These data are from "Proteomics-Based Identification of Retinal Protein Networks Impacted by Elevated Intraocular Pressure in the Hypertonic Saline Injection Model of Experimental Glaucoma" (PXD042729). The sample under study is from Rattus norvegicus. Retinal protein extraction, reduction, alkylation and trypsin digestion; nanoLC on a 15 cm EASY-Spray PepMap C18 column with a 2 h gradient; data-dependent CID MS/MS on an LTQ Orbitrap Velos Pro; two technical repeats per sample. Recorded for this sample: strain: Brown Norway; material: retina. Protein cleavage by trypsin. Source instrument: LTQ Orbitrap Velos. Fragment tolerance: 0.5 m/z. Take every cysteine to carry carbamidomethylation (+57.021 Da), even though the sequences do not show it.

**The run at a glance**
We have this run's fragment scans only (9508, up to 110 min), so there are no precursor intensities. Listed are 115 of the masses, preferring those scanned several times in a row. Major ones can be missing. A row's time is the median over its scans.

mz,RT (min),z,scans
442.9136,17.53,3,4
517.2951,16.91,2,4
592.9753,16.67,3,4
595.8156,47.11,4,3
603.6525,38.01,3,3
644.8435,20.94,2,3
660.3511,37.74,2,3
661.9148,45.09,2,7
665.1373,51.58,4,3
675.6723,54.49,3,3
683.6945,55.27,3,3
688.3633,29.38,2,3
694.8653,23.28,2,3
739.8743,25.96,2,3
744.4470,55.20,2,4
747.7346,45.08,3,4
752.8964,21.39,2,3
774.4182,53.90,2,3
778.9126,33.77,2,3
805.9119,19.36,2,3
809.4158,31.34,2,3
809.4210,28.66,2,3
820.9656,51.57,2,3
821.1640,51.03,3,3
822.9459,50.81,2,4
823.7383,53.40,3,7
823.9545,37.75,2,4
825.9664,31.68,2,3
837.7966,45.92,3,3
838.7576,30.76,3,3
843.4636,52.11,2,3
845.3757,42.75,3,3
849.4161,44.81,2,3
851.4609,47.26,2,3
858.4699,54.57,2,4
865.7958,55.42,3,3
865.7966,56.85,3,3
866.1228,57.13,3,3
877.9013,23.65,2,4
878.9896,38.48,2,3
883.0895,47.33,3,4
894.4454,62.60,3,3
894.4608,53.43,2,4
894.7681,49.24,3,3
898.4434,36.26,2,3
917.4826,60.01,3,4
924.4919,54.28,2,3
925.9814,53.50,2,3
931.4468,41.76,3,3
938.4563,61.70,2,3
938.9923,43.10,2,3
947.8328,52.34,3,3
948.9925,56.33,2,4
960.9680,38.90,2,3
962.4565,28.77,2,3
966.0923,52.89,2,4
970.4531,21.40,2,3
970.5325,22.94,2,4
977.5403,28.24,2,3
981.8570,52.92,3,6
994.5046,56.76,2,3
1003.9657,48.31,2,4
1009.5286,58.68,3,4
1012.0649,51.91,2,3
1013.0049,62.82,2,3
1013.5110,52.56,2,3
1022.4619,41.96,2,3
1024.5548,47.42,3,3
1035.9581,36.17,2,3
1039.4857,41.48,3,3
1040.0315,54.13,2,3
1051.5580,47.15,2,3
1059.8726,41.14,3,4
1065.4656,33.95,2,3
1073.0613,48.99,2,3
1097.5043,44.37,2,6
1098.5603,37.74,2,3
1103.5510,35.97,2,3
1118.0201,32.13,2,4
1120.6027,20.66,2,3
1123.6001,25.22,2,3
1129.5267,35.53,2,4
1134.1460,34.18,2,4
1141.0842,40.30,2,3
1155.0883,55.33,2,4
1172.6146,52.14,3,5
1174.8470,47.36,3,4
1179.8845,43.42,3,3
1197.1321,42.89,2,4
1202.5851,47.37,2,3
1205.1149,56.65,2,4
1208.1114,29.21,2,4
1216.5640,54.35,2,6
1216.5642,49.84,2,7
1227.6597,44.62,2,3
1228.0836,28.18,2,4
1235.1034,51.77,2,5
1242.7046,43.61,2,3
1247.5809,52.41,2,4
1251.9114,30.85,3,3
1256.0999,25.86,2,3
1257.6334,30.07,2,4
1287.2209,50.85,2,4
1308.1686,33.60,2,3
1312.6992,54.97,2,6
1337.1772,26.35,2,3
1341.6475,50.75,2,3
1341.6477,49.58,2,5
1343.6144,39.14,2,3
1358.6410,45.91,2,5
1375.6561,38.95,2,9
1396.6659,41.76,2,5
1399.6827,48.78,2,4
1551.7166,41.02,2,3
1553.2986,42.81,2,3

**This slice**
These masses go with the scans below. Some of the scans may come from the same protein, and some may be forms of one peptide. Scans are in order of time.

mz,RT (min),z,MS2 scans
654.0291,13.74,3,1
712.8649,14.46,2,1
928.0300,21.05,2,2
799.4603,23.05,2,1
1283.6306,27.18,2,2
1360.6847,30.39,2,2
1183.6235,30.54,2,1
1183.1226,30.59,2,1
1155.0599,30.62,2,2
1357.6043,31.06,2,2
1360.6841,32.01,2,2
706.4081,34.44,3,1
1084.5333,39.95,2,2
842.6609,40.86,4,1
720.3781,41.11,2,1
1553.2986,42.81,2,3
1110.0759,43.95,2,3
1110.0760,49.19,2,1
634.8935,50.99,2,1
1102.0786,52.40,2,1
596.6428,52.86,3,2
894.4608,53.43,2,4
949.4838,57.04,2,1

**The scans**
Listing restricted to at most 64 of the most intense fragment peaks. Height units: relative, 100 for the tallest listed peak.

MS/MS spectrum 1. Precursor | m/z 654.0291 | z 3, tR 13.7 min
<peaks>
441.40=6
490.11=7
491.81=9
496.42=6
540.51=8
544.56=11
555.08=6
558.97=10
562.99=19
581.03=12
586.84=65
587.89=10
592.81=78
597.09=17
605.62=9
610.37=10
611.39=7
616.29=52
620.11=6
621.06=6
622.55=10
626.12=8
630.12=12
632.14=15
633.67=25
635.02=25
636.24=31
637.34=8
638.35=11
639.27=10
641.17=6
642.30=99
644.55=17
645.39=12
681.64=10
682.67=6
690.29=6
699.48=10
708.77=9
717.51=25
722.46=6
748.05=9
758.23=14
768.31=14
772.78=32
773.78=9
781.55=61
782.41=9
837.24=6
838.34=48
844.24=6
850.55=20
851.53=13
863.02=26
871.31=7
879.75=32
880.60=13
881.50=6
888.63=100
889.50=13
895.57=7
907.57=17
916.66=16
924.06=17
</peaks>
Proposed peptide: LATLQATHDKLLQEHNK (confidence 99%)
Source protein: Optineurin (Optn, F1M9C4)
Matched peaks: y7^2+ 441.40, b10^2+ 540.51, y9^2+ 562.99, y15^3+ 592.81, b11^2+ 597.09, y16^3+ 616.29, b7 699.48, y12^2+ or b13^2+ 717.51, y6 768.31, y13^2+ 781.55, y14^2+ 838.34, b15^2+ 850.55, y15^2+ 888.63, b16^2+ 907.57, y16^2+ 924.06

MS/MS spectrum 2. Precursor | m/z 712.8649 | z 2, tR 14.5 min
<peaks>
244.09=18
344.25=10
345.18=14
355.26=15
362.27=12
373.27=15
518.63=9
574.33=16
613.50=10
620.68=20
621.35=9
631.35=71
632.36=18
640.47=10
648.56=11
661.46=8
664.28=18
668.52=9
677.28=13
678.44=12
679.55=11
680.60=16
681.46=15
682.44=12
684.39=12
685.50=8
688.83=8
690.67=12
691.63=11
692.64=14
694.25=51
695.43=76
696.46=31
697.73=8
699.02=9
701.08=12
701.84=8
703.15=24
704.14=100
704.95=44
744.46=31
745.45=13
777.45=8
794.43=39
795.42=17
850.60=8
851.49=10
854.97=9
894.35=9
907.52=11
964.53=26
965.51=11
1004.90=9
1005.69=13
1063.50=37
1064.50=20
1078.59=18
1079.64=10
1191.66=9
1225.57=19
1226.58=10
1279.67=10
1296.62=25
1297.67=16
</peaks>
Proposed peptide: KAFNGYLGPDQSK (confidence 99%)
Source protein: S-formylglutathione hydrolase (Esd, B0BNE5)
Matched peaks: y3-H2O 344.25, y3-NH3 345.18, y3 362.27, y5 574.33, y11^2+ 613.50, y6 631.35, y6 iso1 632.36, b6-NH3 664.28, parent-H2O^2+ 704.14, y7 744.46, y7 iso1 745.45, b7-NH3 777.45, b7 794.43, b7 iso1 795.42, b8 851.49, y8 907.52, y9 964.53, y9 iso1 965.51, b10 1063.50, b10 iso1 1064.50, y10 1078.59, y10 iso1 1079.64, b11 1191.66, y11 1225.57, y11 iso1 1226.58, y12-NH3 1279.67, y12 1296.62, y12 iso1 1297.67

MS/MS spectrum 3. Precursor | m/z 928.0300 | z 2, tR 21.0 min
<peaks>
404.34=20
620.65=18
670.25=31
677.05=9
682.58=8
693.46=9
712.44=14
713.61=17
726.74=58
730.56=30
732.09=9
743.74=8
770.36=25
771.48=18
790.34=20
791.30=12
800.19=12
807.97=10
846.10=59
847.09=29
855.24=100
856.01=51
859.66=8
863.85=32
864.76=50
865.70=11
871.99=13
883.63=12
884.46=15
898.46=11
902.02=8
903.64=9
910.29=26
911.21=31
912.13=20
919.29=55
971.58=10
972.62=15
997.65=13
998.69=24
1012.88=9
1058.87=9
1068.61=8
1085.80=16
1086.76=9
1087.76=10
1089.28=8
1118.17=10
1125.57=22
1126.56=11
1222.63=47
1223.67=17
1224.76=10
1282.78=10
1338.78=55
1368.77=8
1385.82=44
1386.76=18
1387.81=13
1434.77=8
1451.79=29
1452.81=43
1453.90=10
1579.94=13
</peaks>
Proposed peptide: IGAEVYHNLKNVIKEK (confidence 99%)
Source protein: Alpha-enolase (Eno1, P04764)
Matched peaks: y3 404.34, b12^2+ 670.25, y11^2+ 693.46, y6-H2O 712.44, b13^2+ 726.74, y6 730.56, b7 770.36, b15^2+ 855.24, b8 884.46, parent-H2O^2+ 919.29, y8 971.58, b9 997.65, y9-NH3 1068.61, y9 1085.80, y9 iso1 1086.76, b10 1125.57, b10 iso1 1126.56, y10 1222.63, y10 iso1 1223.67, b12 1338.78, y11-NH3 1368.77, y11 1385.82, y11 iso1 1386.76, b13-NH3 1434.77, b13 1451.79, b14 1579.94

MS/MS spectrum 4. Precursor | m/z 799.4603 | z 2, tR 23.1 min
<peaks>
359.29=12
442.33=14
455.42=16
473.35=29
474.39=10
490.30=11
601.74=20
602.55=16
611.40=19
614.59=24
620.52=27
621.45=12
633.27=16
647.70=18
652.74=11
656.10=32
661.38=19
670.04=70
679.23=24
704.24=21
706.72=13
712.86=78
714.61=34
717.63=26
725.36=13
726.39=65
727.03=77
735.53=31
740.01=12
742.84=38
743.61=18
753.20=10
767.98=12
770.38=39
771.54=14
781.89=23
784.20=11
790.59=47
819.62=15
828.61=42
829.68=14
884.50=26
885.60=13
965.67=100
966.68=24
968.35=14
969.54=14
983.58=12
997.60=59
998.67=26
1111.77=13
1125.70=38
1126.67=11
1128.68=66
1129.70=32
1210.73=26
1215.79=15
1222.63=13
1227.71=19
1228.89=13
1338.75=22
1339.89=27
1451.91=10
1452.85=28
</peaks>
Against scan 3, this peptide measures about 257.14 Da lighter. The peaks in common include scan 3's b7, b8, b9, b10, b12, b13 and b13^2+. Shifted by that mass: that scan's y6 to 473.35 (y4 here), y9 to 828.61 (y7 here), y10 to 965.67 (y8 here), y11 to 1128.68 (y9 here).
Proposed peptide: IGAEVYHNLKNVIK (confidence 99%)
Source protein: Alpha-enolase (Eno1, P04764)
Matched peaks: y3 359.29, a5 442.33, y4-H2O 455.42, y4 473.35, y4 iso1 474.39, y10^2+ 614.59, b11^2+ 620.52, b6 633.27, b12^2+ or y11-H2O^2+ 670.04, y11^2+ 679.23, y6 or y12^2+ 714.61, b13^2+ 726.39, y13^2+ 742.84, b7 770.38, b7 iso1 771.54, parent-H2O^2+ 790.59, y7 828.61, y7 iso1 829.68, b8 884.50, b8 iso1 885.60, y8 965.67, y8 iso1 966.68, b9 997.60, b9 iso1 998.67, b10 1125.70, b10 iso1 1126.67, y9 1128.68, y9 iso1 1129.70, y10-NH3 1210.73, b11-NH3 1222.63, y10 1227.71, y10 iso1 1228.89, b12 1338.75, b13 1451.91

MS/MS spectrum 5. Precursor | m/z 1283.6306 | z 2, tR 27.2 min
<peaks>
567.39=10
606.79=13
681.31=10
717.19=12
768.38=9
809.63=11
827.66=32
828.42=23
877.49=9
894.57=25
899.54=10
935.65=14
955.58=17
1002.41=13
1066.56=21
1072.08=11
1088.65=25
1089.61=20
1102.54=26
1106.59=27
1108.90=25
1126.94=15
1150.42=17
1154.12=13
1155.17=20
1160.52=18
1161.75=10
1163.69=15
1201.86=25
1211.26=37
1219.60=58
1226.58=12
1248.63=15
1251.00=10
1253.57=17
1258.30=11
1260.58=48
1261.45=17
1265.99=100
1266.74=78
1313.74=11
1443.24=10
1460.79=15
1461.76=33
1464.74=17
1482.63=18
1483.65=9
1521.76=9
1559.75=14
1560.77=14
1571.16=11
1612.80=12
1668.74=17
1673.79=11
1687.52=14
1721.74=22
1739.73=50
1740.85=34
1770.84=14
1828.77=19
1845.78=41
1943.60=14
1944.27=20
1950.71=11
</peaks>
Proposed peptide: EKYGKDATNVGDEGGFAPNILENK (confidence 99%)
Source protein: Alpha-enolase (Eno1, P04764)
Matched peaks: y7 827.66, y10 1102.54, b10 1106.59, y22^2+ 1155.17, b11 1163.69, b12-H2O 1260.58, b12-H2O iso1 1261.45, y14 1460.79, b14 1464.74, b15 1521.76, y15 1559.75, y15 iso1 1560.77, b16 1668.74, y16 1673.79, b17-H2O 1721.74, b17 1739.73, b17 iso1 1740.85, y18-NH3 1828.77, y18 1845.78, b19 1950.71

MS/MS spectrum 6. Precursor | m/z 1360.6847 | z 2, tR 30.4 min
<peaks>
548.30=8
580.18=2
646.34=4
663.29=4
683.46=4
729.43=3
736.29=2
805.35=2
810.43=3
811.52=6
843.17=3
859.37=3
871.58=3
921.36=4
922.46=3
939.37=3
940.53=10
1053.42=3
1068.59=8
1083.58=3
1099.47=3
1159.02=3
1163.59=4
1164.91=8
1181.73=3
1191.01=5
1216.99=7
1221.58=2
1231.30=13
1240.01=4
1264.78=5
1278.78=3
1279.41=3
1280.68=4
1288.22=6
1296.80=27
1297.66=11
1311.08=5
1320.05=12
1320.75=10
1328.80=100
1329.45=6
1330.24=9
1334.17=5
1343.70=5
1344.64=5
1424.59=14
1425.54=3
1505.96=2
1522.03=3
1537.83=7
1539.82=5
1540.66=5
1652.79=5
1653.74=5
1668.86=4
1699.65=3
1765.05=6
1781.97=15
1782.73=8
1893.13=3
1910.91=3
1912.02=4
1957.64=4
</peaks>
Proposed peptide: KLNVVEQEKIDQLMIEM[+15.9949]DGTENK (confidence 99%)
Source protein: Alpha-enolase (Eno1, P04764)
Matched peaks: y5 548.30, y6-NH3 646.34, y6 663.29, b6 683.46, y7 810.43, b7 811.52, y8-H2O 921.36, y8 939.37, b8 940.53, b9 1068.59, b10 1181.73, y21-H2O^2+ 1231.30, b11 or y22^2+ 1296.80, y12 1424.59, y12 iso1 1425.54, b13 1537.83, y13 1539.82, y13 iso1 1540.66, y14 1652.79, y14 iso1 1653.74, b14 1668.86, b15-NH3 1765.05, b15 1781.97, b16-H2O 1893.13, b16 1910.91, b16 iso1 1912.02

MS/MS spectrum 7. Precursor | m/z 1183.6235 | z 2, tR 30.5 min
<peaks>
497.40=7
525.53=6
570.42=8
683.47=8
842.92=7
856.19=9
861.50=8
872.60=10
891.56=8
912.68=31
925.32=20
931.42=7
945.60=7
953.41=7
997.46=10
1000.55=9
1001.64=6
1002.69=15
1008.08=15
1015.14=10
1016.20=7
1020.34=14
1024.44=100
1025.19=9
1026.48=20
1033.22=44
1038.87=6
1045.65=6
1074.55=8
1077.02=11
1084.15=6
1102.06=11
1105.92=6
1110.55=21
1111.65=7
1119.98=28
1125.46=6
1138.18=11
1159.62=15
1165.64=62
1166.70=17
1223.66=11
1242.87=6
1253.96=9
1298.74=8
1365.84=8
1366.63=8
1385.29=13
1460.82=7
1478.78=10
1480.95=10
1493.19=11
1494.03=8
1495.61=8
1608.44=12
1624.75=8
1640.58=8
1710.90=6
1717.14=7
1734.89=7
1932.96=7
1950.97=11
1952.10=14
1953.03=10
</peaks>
Proposed peptide: ISIFGHSMGGHGALICALKNPGK picked at isotope +1 (confidence 90%)
Source protein: S-formylglutathione hydrolase (Esd, B0BNE5)
Matched peaks: b14^2+ 683.47, y17^2+ 856.19, y9 1000.55, y9 iso1 1001.64, y20^2+ 1026.48, b20^2+ 1033.22, y12-H2O 1223.66, b14 1365.84, b15-H2O 1460.82, b15 1478.78, y17 1710.90, b19-H2O 1932.96, b19 1950.97, b19 iso1 1952.10

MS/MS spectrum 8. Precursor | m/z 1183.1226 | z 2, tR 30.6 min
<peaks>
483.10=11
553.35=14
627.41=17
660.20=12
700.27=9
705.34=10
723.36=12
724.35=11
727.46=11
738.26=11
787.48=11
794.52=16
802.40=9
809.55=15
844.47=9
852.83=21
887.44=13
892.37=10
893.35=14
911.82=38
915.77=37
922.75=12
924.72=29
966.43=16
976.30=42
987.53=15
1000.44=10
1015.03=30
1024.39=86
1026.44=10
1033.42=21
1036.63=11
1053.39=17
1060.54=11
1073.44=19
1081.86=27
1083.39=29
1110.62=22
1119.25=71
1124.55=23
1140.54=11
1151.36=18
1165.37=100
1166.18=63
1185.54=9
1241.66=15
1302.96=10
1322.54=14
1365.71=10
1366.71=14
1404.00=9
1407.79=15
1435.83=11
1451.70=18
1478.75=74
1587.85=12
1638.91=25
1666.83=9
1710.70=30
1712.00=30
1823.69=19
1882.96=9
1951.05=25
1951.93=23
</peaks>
Proposed peptide: ISIFGHSMGGHGALICALKNPGK (confidence 99%)
Source protein: S-formylglutathione hydrolase (Esd, B0BNE5)
Matched peaks: a6 627.41, y7 727.46, y8 887.44, b18^2+ 911.82, y18-H2O^2+ 915.77, y18^2+ 924.72, b19^2+ 976.30, b10 987.53, y9 1000.44, y20^2+ 1026.44, b11 1124.55, y12 1241.66, b14 1365.71, y14 1435.83, b15 1478.75, b16 1638.91, b19 1951.05, b19 iso1 1951.93

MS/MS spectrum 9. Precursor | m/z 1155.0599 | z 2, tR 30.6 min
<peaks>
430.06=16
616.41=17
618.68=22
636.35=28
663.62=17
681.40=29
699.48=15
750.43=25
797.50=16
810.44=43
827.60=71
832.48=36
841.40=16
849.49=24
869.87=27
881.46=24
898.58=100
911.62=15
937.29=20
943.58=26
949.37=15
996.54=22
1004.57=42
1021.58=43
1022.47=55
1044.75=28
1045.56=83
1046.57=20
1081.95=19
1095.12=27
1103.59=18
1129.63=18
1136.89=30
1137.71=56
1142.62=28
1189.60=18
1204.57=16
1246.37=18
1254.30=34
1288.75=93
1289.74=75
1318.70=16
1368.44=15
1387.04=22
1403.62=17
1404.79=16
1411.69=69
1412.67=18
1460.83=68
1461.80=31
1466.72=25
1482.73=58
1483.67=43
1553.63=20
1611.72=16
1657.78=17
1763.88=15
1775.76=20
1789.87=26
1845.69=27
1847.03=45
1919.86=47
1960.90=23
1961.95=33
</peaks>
Against scan 5, the neutral mass is about 257.14 Da lighter. The peaks in common include scan 5's y7 and y14. Moved by the same mass: scan 5's b10 to 849.49 (b8 here), b16 to 1411.69 (b14 here), b17 to 1482.73 (b15 here).
Proposed peptide: YGKDATNVGDEGGFAPNILENK (confidence 99%)
Source protein: Alpha-enolase (Eno1, P04764)
Matched peaks: y5 616.41, b6 636.35, b7 750.43, y7 827.60, b8-NH3 832.48, b8 849.49, y8-NH3 881.46, y8 898.58, b10-NH3 1004.57, b10 1021.58, y9 1045.56, y9 iso1 1046.57, y11-NH3 1142.62, b12-H2O 1189.60, y12 1288.75, y12 iso1 1289.74, y13 1403.62, y13 iso1 1404.79, b14 1411.69, b14 iso1 1412.67, y14 1460.83, y14 iso1 1461.80, b15 1482.73, b15 iso1 1483.67, b18-NH3 1789.87, b19 1919.86, y19 1960.90, y19 iso1 1961.95

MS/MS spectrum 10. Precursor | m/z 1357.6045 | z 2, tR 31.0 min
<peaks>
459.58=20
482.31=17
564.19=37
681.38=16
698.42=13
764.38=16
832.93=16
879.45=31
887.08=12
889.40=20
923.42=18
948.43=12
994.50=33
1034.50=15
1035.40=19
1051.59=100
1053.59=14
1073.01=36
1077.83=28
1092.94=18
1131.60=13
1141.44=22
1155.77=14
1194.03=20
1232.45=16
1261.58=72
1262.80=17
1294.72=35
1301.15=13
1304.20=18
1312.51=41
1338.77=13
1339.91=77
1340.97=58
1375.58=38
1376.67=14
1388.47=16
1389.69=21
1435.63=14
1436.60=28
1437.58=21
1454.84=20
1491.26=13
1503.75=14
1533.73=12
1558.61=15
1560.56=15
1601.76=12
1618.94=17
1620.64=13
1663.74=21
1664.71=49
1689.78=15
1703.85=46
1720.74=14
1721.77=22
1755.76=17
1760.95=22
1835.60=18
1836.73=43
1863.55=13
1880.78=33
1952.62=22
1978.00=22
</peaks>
Proposed peptide: NCMLTTLCCGKNPLGDDEASATASK (confidence 90%)
Source protein: Rhodopsin (Rho, A6IL03)
Matched peaks: y6 564.19, y8 764.38, y9 879.45, y10 or b8 994.50, y11-NH3 1034.50, y11 1051.59, y13 1261.58, y14 1375.58, y14 iso1 1376.67, b12-H2O 1435.63, b12-NH3 1436.60, b12-NH3 iso1 1437.58, y15 1503.75, b13-NH3 1533.73, y16 1560.56, b14 1663.74, b15-NH3 or y17-NH3 1703.85, y17 or b15 1720.74, b16 1835.60, y18 1880.78

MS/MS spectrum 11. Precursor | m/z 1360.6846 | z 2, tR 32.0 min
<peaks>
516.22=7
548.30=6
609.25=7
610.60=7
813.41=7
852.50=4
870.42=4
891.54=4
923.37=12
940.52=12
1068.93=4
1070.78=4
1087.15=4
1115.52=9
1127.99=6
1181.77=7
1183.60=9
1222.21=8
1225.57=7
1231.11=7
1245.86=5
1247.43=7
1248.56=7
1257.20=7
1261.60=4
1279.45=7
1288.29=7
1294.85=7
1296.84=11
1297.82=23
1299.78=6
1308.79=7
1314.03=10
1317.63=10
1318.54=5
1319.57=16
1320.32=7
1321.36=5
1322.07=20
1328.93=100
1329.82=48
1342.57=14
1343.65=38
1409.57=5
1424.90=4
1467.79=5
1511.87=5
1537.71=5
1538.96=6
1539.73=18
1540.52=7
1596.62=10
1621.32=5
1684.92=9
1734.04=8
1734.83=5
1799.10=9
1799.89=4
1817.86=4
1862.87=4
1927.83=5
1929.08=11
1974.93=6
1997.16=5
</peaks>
The same precursor as scan 6, but 2 min later. A modification may sit on another residue here, which would move the fragments between the two sites. The peaks in common include scan 6's b8, b10, y5 and y13.
Proposed peptide: KLNVVEQEKIDQLM[+15.9949]IEMDGTENK (confidence 85%)
Source protein: Alpha-enolase (Eno1, P04764)
Matched peaks: y5 548.30, y8 923.37, b8 940.52, b18^2+ 1087.15, b19^2+ 1115.52, b10 1181.77, y10 1183.60, b11 or y22^2+ 1296.84, b12 1424.90, y13 1539.73, b14 1684.92

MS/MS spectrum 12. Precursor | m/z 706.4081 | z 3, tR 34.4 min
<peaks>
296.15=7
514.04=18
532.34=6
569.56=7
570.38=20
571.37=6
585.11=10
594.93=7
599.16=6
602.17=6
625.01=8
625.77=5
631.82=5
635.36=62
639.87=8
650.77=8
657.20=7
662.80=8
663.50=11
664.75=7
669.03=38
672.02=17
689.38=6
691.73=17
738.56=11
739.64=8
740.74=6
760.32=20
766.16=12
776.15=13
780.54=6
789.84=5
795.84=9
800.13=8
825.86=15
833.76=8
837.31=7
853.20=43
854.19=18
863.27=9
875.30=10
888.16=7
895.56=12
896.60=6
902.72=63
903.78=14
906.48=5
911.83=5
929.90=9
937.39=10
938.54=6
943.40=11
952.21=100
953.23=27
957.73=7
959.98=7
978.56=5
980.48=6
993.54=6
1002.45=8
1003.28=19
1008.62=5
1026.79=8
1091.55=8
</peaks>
Proposed peptide: ITVVDAIHEIPVKKGEGAQL (confidence 99%)
Source protein: Insulin-like growth factor binding protein 7 (Igfbp7, F1M9B2)
Matched peaks: b3-H2O 296.15, y10^2+ 514.04, y11^2+ 570.38, b11^2+ 594.93, y12^2+ or y18^3+ 635.36, y19^3+ 669.03, y14^2+ 760.32, y15^2+ 795.84, y16^2+ 853.20, y17^2+ 902.72, b18^2+ 929.90, y18^2+ 952.21, b9 978.56, y10-H2O 1008.62, y10 1026.79, b10 1091.55

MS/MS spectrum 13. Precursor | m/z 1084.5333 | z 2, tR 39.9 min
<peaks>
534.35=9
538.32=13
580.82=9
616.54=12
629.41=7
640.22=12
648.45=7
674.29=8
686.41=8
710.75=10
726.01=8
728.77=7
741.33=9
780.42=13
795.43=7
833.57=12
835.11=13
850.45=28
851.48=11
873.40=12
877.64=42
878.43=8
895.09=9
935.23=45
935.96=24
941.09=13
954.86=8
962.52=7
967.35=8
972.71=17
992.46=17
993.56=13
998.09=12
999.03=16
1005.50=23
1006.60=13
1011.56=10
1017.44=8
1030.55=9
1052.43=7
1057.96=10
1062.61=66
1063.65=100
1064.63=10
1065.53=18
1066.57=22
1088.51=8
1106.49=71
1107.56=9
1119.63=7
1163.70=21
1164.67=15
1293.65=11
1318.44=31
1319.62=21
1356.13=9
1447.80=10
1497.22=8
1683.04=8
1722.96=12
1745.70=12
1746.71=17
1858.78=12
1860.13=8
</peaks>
Proposed peptide: SPDDASRYITPDQLADLYK (confidence 99%)
Source protein: Alpha-enolase (Eno1, P04764)
Matched peaks: y4 538.32, b14^2+ 780.42, y7 850.45, y7 iso1 851.48, b16^2+ 873.40, y15^2+ 877.64, y16^2+ 935.23, y17^2+ 992.46, b9 1005.50, b9 iso1 1006.60, b18^2+ 1011.56, y9 1062.61, b10-H2O 1088.51, b10 1106.49, b10 iso1 1107.56, y10 1163.70, y10 iso1 1164.67, b12 1318.44, b12 iso1 1319.62, y14 1683.04, b16 1745.70, b17 1858.78

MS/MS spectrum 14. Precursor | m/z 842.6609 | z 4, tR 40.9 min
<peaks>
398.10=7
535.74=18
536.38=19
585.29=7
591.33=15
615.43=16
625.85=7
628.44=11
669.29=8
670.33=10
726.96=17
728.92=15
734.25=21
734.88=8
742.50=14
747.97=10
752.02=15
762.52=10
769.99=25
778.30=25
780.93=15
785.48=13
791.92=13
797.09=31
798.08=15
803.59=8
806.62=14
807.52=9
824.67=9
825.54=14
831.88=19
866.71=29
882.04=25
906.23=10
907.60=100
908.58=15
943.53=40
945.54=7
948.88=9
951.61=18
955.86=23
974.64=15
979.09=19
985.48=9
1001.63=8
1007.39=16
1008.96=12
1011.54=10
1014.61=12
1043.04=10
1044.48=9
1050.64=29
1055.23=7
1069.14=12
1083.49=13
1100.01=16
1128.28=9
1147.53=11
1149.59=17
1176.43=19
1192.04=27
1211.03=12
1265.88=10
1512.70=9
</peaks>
Proposed peptide: GHVSAGSNQTMVVSGAAGACGSLAGQIGHLLGCSR (confidence 90%)
Source protein: Prostaglandin reductase 2 (Ptgr2, Q5BK81)
Matched peaks: b11^2+ 535.74, b12^2+ 585.29, b14-H2O^2+ 669.29, y14^2+ 734.88, b16^2+ 742.50, b17^2+ 778.30, b18^2+ 806.62, y18^2+ 907.60, y21^2+ 1007.39, b23^2+ or y22^2+ 1050.64, y23^2+ 1100.01, y24^2+ 1149.59, y26^2+ 1265.88

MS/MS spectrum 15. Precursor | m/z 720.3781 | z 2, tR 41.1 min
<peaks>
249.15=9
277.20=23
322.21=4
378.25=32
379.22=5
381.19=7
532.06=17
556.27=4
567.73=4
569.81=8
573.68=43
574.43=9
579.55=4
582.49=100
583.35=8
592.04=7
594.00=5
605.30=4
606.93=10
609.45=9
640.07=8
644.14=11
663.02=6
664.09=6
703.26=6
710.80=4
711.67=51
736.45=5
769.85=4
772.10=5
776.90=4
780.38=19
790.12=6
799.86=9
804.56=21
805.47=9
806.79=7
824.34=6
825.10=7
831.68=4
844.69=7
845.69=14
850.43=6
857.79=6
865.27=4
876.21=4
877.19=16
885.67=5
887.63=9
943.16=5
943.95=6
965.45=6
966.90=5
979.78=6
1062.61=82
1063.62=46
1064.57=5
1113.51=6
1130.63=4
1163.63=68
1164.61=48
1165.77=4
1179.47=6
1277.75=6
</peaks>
Against scan 13, this peptide measures about 728.31 Da lighter. The peaks in common include that scan's y7, y9 and y10. Shifted by that mass: scan 13's b9 to 277.20 (b2 here), b10 to 378.25 (b3 here), b17 to 1130.63 (b10 here).
Proposed peptide: YITPDQLADLYK (confidence 99%)
Source protein: Alpha-enolase (Eno1, P04764)
Matched peaks: a2 249.15, b2 277.20, b3 378.25, b3 iso1 379.22, y9^2+ 532.06, y10^2+ 582.49, y5 609.45, parent-H2O^2+ 711.67, y7 850.43, y8 965.45, y9 1062.61, y9 iso1 1063.62, b10-NH3 1113.51, b10 1130.63, y10 1163.63, y10 iso1 1164.61

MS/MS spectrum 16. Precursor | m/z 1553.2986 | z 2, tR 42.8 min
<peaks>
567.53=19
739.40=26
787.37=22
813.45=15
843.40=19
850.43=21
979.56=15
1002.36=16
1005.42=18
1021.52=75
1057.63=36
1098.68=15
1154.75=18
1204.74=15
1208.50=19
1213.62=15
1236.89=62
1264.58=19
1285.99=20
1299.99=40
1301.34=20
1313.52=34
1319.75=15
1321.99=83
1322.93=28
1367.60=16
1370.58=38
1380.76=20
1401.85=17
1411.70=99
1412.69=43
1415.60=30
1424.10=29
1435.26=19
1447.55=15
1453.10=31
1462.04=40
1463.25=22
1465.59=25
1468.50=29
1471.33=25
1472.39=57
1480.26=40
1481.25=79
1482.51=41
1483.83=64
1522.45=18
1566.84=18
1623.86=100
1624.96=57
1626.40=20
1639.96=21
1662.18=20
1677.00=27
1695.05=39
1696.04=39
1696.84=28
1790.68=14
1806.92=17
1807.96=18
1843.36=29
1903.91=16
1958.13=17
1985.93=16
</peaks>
Against scan 9, this peptide measures about 796.48 Da heavier. Shared peaks include scan 9's b10, b14 and b15. Moved by the same mass: that scan's y7 to 1623.86 (y14 here), y8 to 1695.05 (y15 here).
Proposed peptide: YGKDATNVGDEGGFAPNILENKEALELLK (confidence 90%)
Source protein: Alpha-enolase (Eno1, P04764)
Matched peaks: b10 1021.52, y9 1057.63, b13 1264.58, y11 1299.99, y25^2+ 1321.99, b14 1411.70, b14 iso1 1412.69, b15-NH3 1465.59, b28^2+ 1480.26, b15 1482.51, y14 1623.86, y14 iso1 1624.96, y15-H2O 1677.00, y15 1695.05, y15 iso1 1696.04, b18 1806.92, b18 iso1 1807.96

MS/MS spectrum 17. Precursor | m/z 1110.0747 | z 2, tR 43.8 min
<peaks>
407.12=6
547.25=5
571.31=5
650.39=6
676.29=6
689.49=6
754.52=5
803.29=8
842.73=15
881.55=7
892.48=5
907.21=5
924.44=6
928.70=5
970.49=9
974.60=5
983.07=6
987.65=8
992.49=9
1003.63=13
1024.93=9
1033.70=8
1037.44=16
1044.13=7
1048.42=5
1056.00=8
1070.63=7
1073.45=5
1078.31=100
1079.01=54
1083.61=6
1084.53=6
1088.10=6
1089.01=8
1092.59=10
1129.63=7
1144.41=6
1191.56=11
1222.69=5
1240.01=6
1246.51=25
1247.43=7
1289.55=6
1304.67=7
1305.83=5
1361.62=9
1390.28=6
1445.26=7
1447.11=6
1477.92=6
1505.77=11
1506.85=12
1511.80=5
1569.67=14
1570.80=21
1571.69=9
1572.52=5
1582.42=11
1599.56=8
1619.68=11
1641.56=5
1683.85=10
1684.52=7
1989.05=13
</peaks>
Proposed peptide: TASIYNPIIYIM[+15.9949]MNKQFR (confidence 55%); TASIYNPIIYIMM[+15.9949]NKQFR (confidence 35%)
Source protein: Rhodopsin (Rho, A6IL03)
Matched peaks, taking the likeliest candidate: b6 650.39, y13^2+ 842.73, y7 970.49, y8 1083.61, y9 1246.51, y9 iso1 1247.43, y12 1569.67, b14 1641.56, y13 1683.85

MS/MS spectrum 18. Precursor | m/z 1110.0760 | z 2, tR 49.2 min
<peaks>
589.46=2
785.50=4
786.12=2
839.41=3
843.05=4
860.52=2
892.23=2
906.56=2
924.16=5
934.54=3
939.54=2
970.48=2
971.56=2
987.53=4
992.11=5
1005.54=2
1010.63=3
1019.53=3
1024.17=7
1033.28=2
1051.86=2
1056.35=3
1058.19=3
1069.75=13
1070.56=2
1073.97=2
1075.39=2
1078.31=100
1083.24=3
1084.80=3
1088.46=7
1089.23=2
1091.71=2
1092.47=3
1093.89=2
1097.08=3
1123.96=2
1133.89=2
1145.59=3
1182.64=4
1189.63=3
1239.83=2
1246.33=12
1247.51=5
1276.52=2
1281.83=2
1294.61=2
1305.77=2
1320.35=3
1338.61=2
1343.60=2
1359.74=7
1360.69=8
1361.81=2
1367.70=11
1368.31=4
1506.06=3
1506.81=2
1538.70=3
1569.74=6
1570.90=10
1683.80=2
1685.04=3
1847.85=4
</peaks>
Proposed peptide: TASIYNPIIYIMM[+15.9949]NKQFR (confidence 75%); TASIYNPIIYIM[+15.9949]MNKQFR (confidence 15%)
Source protein: Rhodopsin (Rho, A6IL03)
Matched peaks, taking the likeliest candidate: y12^2+ 785.50, y6 839.41, b8 860.52, y7 970.48, y16^2+ 1024.17, y9 1246.33, y9 iso1 1247.51, y10 1359.74, y12 1569.74, y13 1683.80

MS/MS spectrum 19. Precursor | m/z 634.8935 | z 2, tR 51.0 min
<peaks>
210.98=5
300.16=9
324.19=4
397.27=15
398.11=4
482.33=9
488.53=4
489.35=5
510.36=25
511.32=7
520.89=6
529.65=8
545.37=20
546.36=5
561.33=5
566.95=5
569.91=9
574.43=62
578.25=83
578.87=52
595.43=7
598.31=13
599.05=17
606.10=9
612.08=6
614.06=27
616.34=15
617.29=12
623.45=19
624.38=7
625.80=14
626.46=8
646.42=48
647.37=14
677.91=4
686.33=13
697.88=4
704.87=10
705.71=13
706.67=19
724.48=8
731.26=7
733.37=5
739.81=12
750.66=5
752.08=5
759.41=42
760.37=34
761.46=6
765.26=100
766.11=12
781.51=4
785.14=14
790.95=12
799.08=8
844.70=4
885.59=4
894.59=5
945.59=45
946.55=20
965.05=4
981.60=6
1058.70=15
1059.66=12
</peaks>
Proposed peptide: IPLWLTGSLLR (confidence 99%)
Source protein: Retinoid isomerohydrolase (Rpe65, O70276)
Matched peaks: b3 324.19, a4 482.33, b4 510.36, b4 iso1 511.32, y9-H2O^2+ 520.89, y5 545.37, y5 iso1 546.36, y10^2+ 578.25, a5 595.43, b5 623.45, b5 iso1 624.38, parent-H2O^2+ 625.80, y6 646.42, y6 iso1 647.37, b6 724.48, y7 759.41, b7 781.51, y8 945.59, y8 iso1 946.55, b9 981.60, y9 1058.70, y9 iso1 1059.66

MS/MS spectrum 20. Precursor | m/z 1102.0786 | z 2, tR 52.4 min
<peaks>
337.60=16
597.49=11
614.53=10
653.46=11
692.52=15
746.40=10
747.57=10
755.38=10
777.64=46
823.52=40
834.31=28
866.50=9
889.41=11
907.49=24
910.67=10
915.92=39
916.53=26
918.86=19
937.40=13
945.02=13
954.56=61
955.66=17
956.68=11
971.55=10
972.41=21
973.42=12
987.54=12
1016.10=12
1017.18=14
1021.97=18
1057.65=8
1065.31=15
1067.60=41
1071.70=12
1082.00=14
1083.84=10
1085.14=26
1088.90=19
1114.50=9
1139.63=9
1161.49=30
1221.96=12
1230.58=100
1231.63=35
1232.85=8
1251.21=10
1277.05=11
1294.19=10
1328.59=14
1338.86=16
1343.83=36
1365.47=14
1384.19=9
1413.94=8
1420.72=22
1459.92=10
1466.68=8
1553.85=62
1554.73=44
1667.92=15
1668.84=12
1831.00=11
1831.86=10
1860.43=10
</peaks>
Proposed peptide: TASIYNPIIYIMMNKQFR (confidence 99%)
Source protein: Rhodopsin (Rho, A6IL03)
Matched peaks: y5 692.52, b7 747.57, y12^2+ 777.64, y6 823.52, y14^2+ 915.92, y7-NH3 937.40, y7 954.56, y16^2+ 1016.10, y8 1067.60, y9 1230.58, y9 iso1 1231.63, y10 1343.83, y12 1553.85, y12 iso1 1554.73, y13 1667.92, y13 iso1 1668.84, y14 1831.00, y14 iso1 1831.86

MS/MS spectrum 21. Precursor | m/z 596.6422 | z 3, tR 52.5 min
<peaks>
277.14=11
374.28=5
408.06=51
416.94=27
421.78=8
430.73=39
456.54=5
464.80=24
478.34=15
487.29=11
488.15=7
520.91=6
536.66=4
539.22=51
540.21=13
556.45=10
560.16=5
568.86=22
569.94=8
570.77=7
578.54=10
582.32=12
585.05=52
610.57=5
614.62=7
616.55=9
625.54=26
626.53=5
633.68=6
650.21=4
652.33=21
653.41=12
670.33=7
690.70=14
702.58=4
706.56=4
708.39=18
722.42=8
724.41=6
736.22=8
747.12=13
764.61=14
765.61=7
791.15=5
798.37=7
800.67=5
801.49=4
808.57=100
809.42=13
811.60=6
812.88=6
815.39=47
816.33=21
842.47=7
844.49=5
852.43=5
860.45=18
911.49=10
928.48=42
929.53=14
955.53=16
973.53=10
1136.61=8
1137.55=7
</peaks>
Against scan 20, this peptide measures about 415.24 Da lighter. Moved by the same mass: that scan's y6 to 408.06 (y3 here), y7 to 539.22 (y4 here), y8 to 652.33 (y5 here), y9 to 815.39 (y6 here), y10 to 928.48 (y7 here).
Proposed peptide: TASIYNPIIYIMM[+15.9949]NK (confidence 90%); TASIYNPIIYIM[+15.9949]MNK (confidence 5%)
Source protein: Rhodopsin (Rho, A6IL03)
Matched peaks, taking the likeliest candidate: b7^2+ 374.28, y3 408.06, b8-H2O^2+ 421.78, b8^2+ 430.73, y7^2+ 464.80, b9-H2O^2+ 478.34, b9^2+ 487.29, y4 539.22, y4 iso1 540.21, b10^2+ 568.86, b11-H2O^2+ 616.55, b11^2+ 625.54, b6 650.21, y5 652.33, y5 iso1 653.41, y11^2+ 708.39, b13^2+ 764.61, y6-NH3 798.37, y13^2+ 808.57, y6 815.39, y6 iso1 816.33, b8-H2O 842.47, b8 860.45, y7 928.48, y7 iso1 929.53, b9-H2O 955.53, b9 973.53, b10 1136.61, b10 iso1 1137.55

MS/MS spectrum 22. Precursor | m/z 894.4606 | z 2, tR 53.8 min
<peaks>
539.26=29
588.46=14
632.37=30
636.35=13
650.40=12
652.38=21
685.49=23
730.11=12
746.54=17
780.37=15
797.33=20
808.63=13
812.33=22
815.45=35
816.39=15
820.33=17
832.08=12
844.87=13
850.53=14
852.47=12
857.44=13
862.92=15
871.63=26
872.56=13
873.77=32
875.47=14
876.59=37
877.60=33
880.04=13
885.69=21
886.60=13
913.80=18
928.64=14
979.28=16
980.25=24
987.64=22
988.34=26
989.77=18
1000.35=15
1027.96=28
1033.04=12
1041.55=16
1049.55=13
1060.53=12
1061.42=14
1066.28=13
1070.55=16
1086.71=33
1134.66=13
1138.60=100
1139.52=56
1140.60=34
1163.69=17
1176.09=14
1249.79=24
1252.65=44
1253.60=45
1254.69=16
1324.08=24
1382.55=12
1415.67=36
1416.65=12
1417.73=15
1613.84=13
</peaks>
The same neutral mass as scan 21, at another charge. Recurring here: that scan's b6, y4, y5, y6 and y13^2+.
Proposed peptide: TASIYNPIIYIMM[+15.9949]NK (confidence 55%); TASIYNPIIYIM[+15.9949]MNK (confidence 40%)
Source protein: Rhodopsin (Rho, A6IL03)
Matched peaks, taking the likeliest candidate: y4 539.26, b6-H2O 632.37, b6 650.40, y5 652.38, y6-H2O 797.33, y13^2+ 808.63, y6 815.45, y6 iso1 816.39, parent-H2O^2+ 885.69, y8 1041.55, y9 1138.60, y9 iso1 1139.52, b11 1249.79, y10 1252.65, y11 1415.67, y11 iso1 1416.65, a14 1613.84

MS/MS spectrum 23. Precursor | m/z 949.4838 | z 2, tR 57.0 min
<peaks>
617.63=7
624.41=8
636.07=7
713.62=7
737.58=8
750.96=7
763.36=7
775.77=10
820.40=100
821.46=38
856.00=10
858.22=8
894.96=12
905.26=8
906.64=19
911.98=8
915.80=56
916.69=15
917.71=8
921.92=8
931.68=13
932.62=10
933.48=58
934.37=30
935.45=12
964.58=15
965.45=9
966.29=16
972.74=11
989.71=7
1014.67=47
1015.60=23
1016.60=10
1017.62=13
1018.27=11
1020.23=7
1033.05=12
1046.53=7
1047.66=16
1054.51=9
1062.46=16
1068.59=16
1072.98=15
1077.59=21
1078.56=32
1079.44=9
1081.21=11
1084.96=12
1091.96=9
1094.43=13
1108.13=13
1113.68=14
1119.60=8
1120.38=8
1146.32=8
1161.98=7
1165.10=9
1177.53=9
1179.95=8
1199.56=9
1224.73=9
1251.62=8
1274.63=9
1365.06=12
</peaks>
Proposed peptide: LAMQ[+0.9840]EFMILPVGASSFR (confidence 40%)
Source protein: Alpha-enolase (Eno1, P04764), if the peptide is right
Matched peaks: y6 624.41, y8 820.40, y8 iso1 821.46, y9 933.48, y9 iso1 934.37, y10 1046.53, b9 1078.56, b9 iso1 1079.44, y11 1177.53, b11 1274.63

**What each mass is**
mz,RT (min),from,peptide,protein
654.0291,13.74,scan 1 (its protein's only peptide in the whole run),LATLQATHDKLLQEHNK,Optn (rests on one peptide)
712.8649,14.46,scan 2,KAFNGYLGPDQSK,Esd
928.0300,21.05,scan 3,IGAEVYHNLKNVIKEK,Eno1
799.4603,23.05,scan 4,IGAEVYHNLKNVIK,Eno1
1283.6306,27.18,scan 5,EKYGKDATNVGDEGGFAPNILENK,Eno1
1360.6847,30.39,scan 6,KLNVVEQEKIDQLMIEM[+15.9949]DGTENK,Eno1
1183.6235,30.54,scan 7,ISIFGHSMGGHGALICALKNPGK picked at isotope +1,Esd
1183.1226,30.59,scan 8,ISIFGHSMGGHGALICALKNPGK,Esd
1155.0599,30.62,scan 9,YGKDATNVGDEGGFAPNILENK,Eno1
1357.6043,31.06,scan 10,NCMLTTLCCGKNPLGDDEASATASK,Rho
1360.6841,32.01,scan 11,KLNVVEQEKIDQLM[+15.9949]IEMDGTENK,Eno1
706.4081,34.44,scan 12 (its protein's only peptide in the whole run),ITVVDAIHEIPVKKGEGAQL,Igfbp7 (rests on one peptide)
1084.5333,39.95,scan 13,SPDDASRYITPDQLADLYK,Eno1
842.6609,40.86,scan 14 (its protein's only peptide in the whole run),GHVSAGSNQTMVVSGAAGACGSLAGQIGHLLGCSR,Ptgr2 (rests on one peptide)
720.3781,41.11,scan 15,YITPDQLADLYK,Eno1
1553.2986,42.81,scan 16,YGKDATNVGDEGGFAPNILENKEALELLK,Eno1
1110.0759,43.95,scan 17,TASIYNPIIYIM[+15.9949]MNKQFR (site uncertain),Rho
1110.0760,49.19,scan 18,TASIYNPIIYIMM[+15.9949]NKQFR (site uncertain),Rho
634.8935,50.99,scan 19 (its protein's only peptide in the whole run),IPLWLTGSLLR,Rpe65 (rests on one peptide)
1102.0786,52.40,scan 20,TASIYNPIIYIMMNKQFR,Rho
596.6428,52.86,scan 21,TASIYNPIIYIMM[+15.9949]NK (site uncertain),Rho
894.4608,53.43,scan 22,TASIYNPIIYIMM[+15.9949]NK (site uncertain),Rho
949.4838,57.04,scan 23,LAMQ[+0.9840]EFMILPVGASSFR (only a guess),"Eno1, if the peptide is right"

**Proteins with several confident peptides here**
- Scans 2, 7 and 8: 2 peptides of S-formylglutathione hydrolase (Esd, B0BNE5). These scans cover residues 143-165 and 186-198 of its 282 residues.
- Scans 3, 4, 5, 6, 9, 11, 13, 15 and 16: 8 peptides of Alpha-enolase (Eno1, P04764). These scans cover residues 81-103, 184-228 and 263-281 of its 434 residues. Scan 23 may belong here too.
- Scans 10, 17, 18, 20, 21 and 22: 3 peptides of Rhodopsin (Rho, A6IL03). These scans cover residues 297-339 of its 348 residues.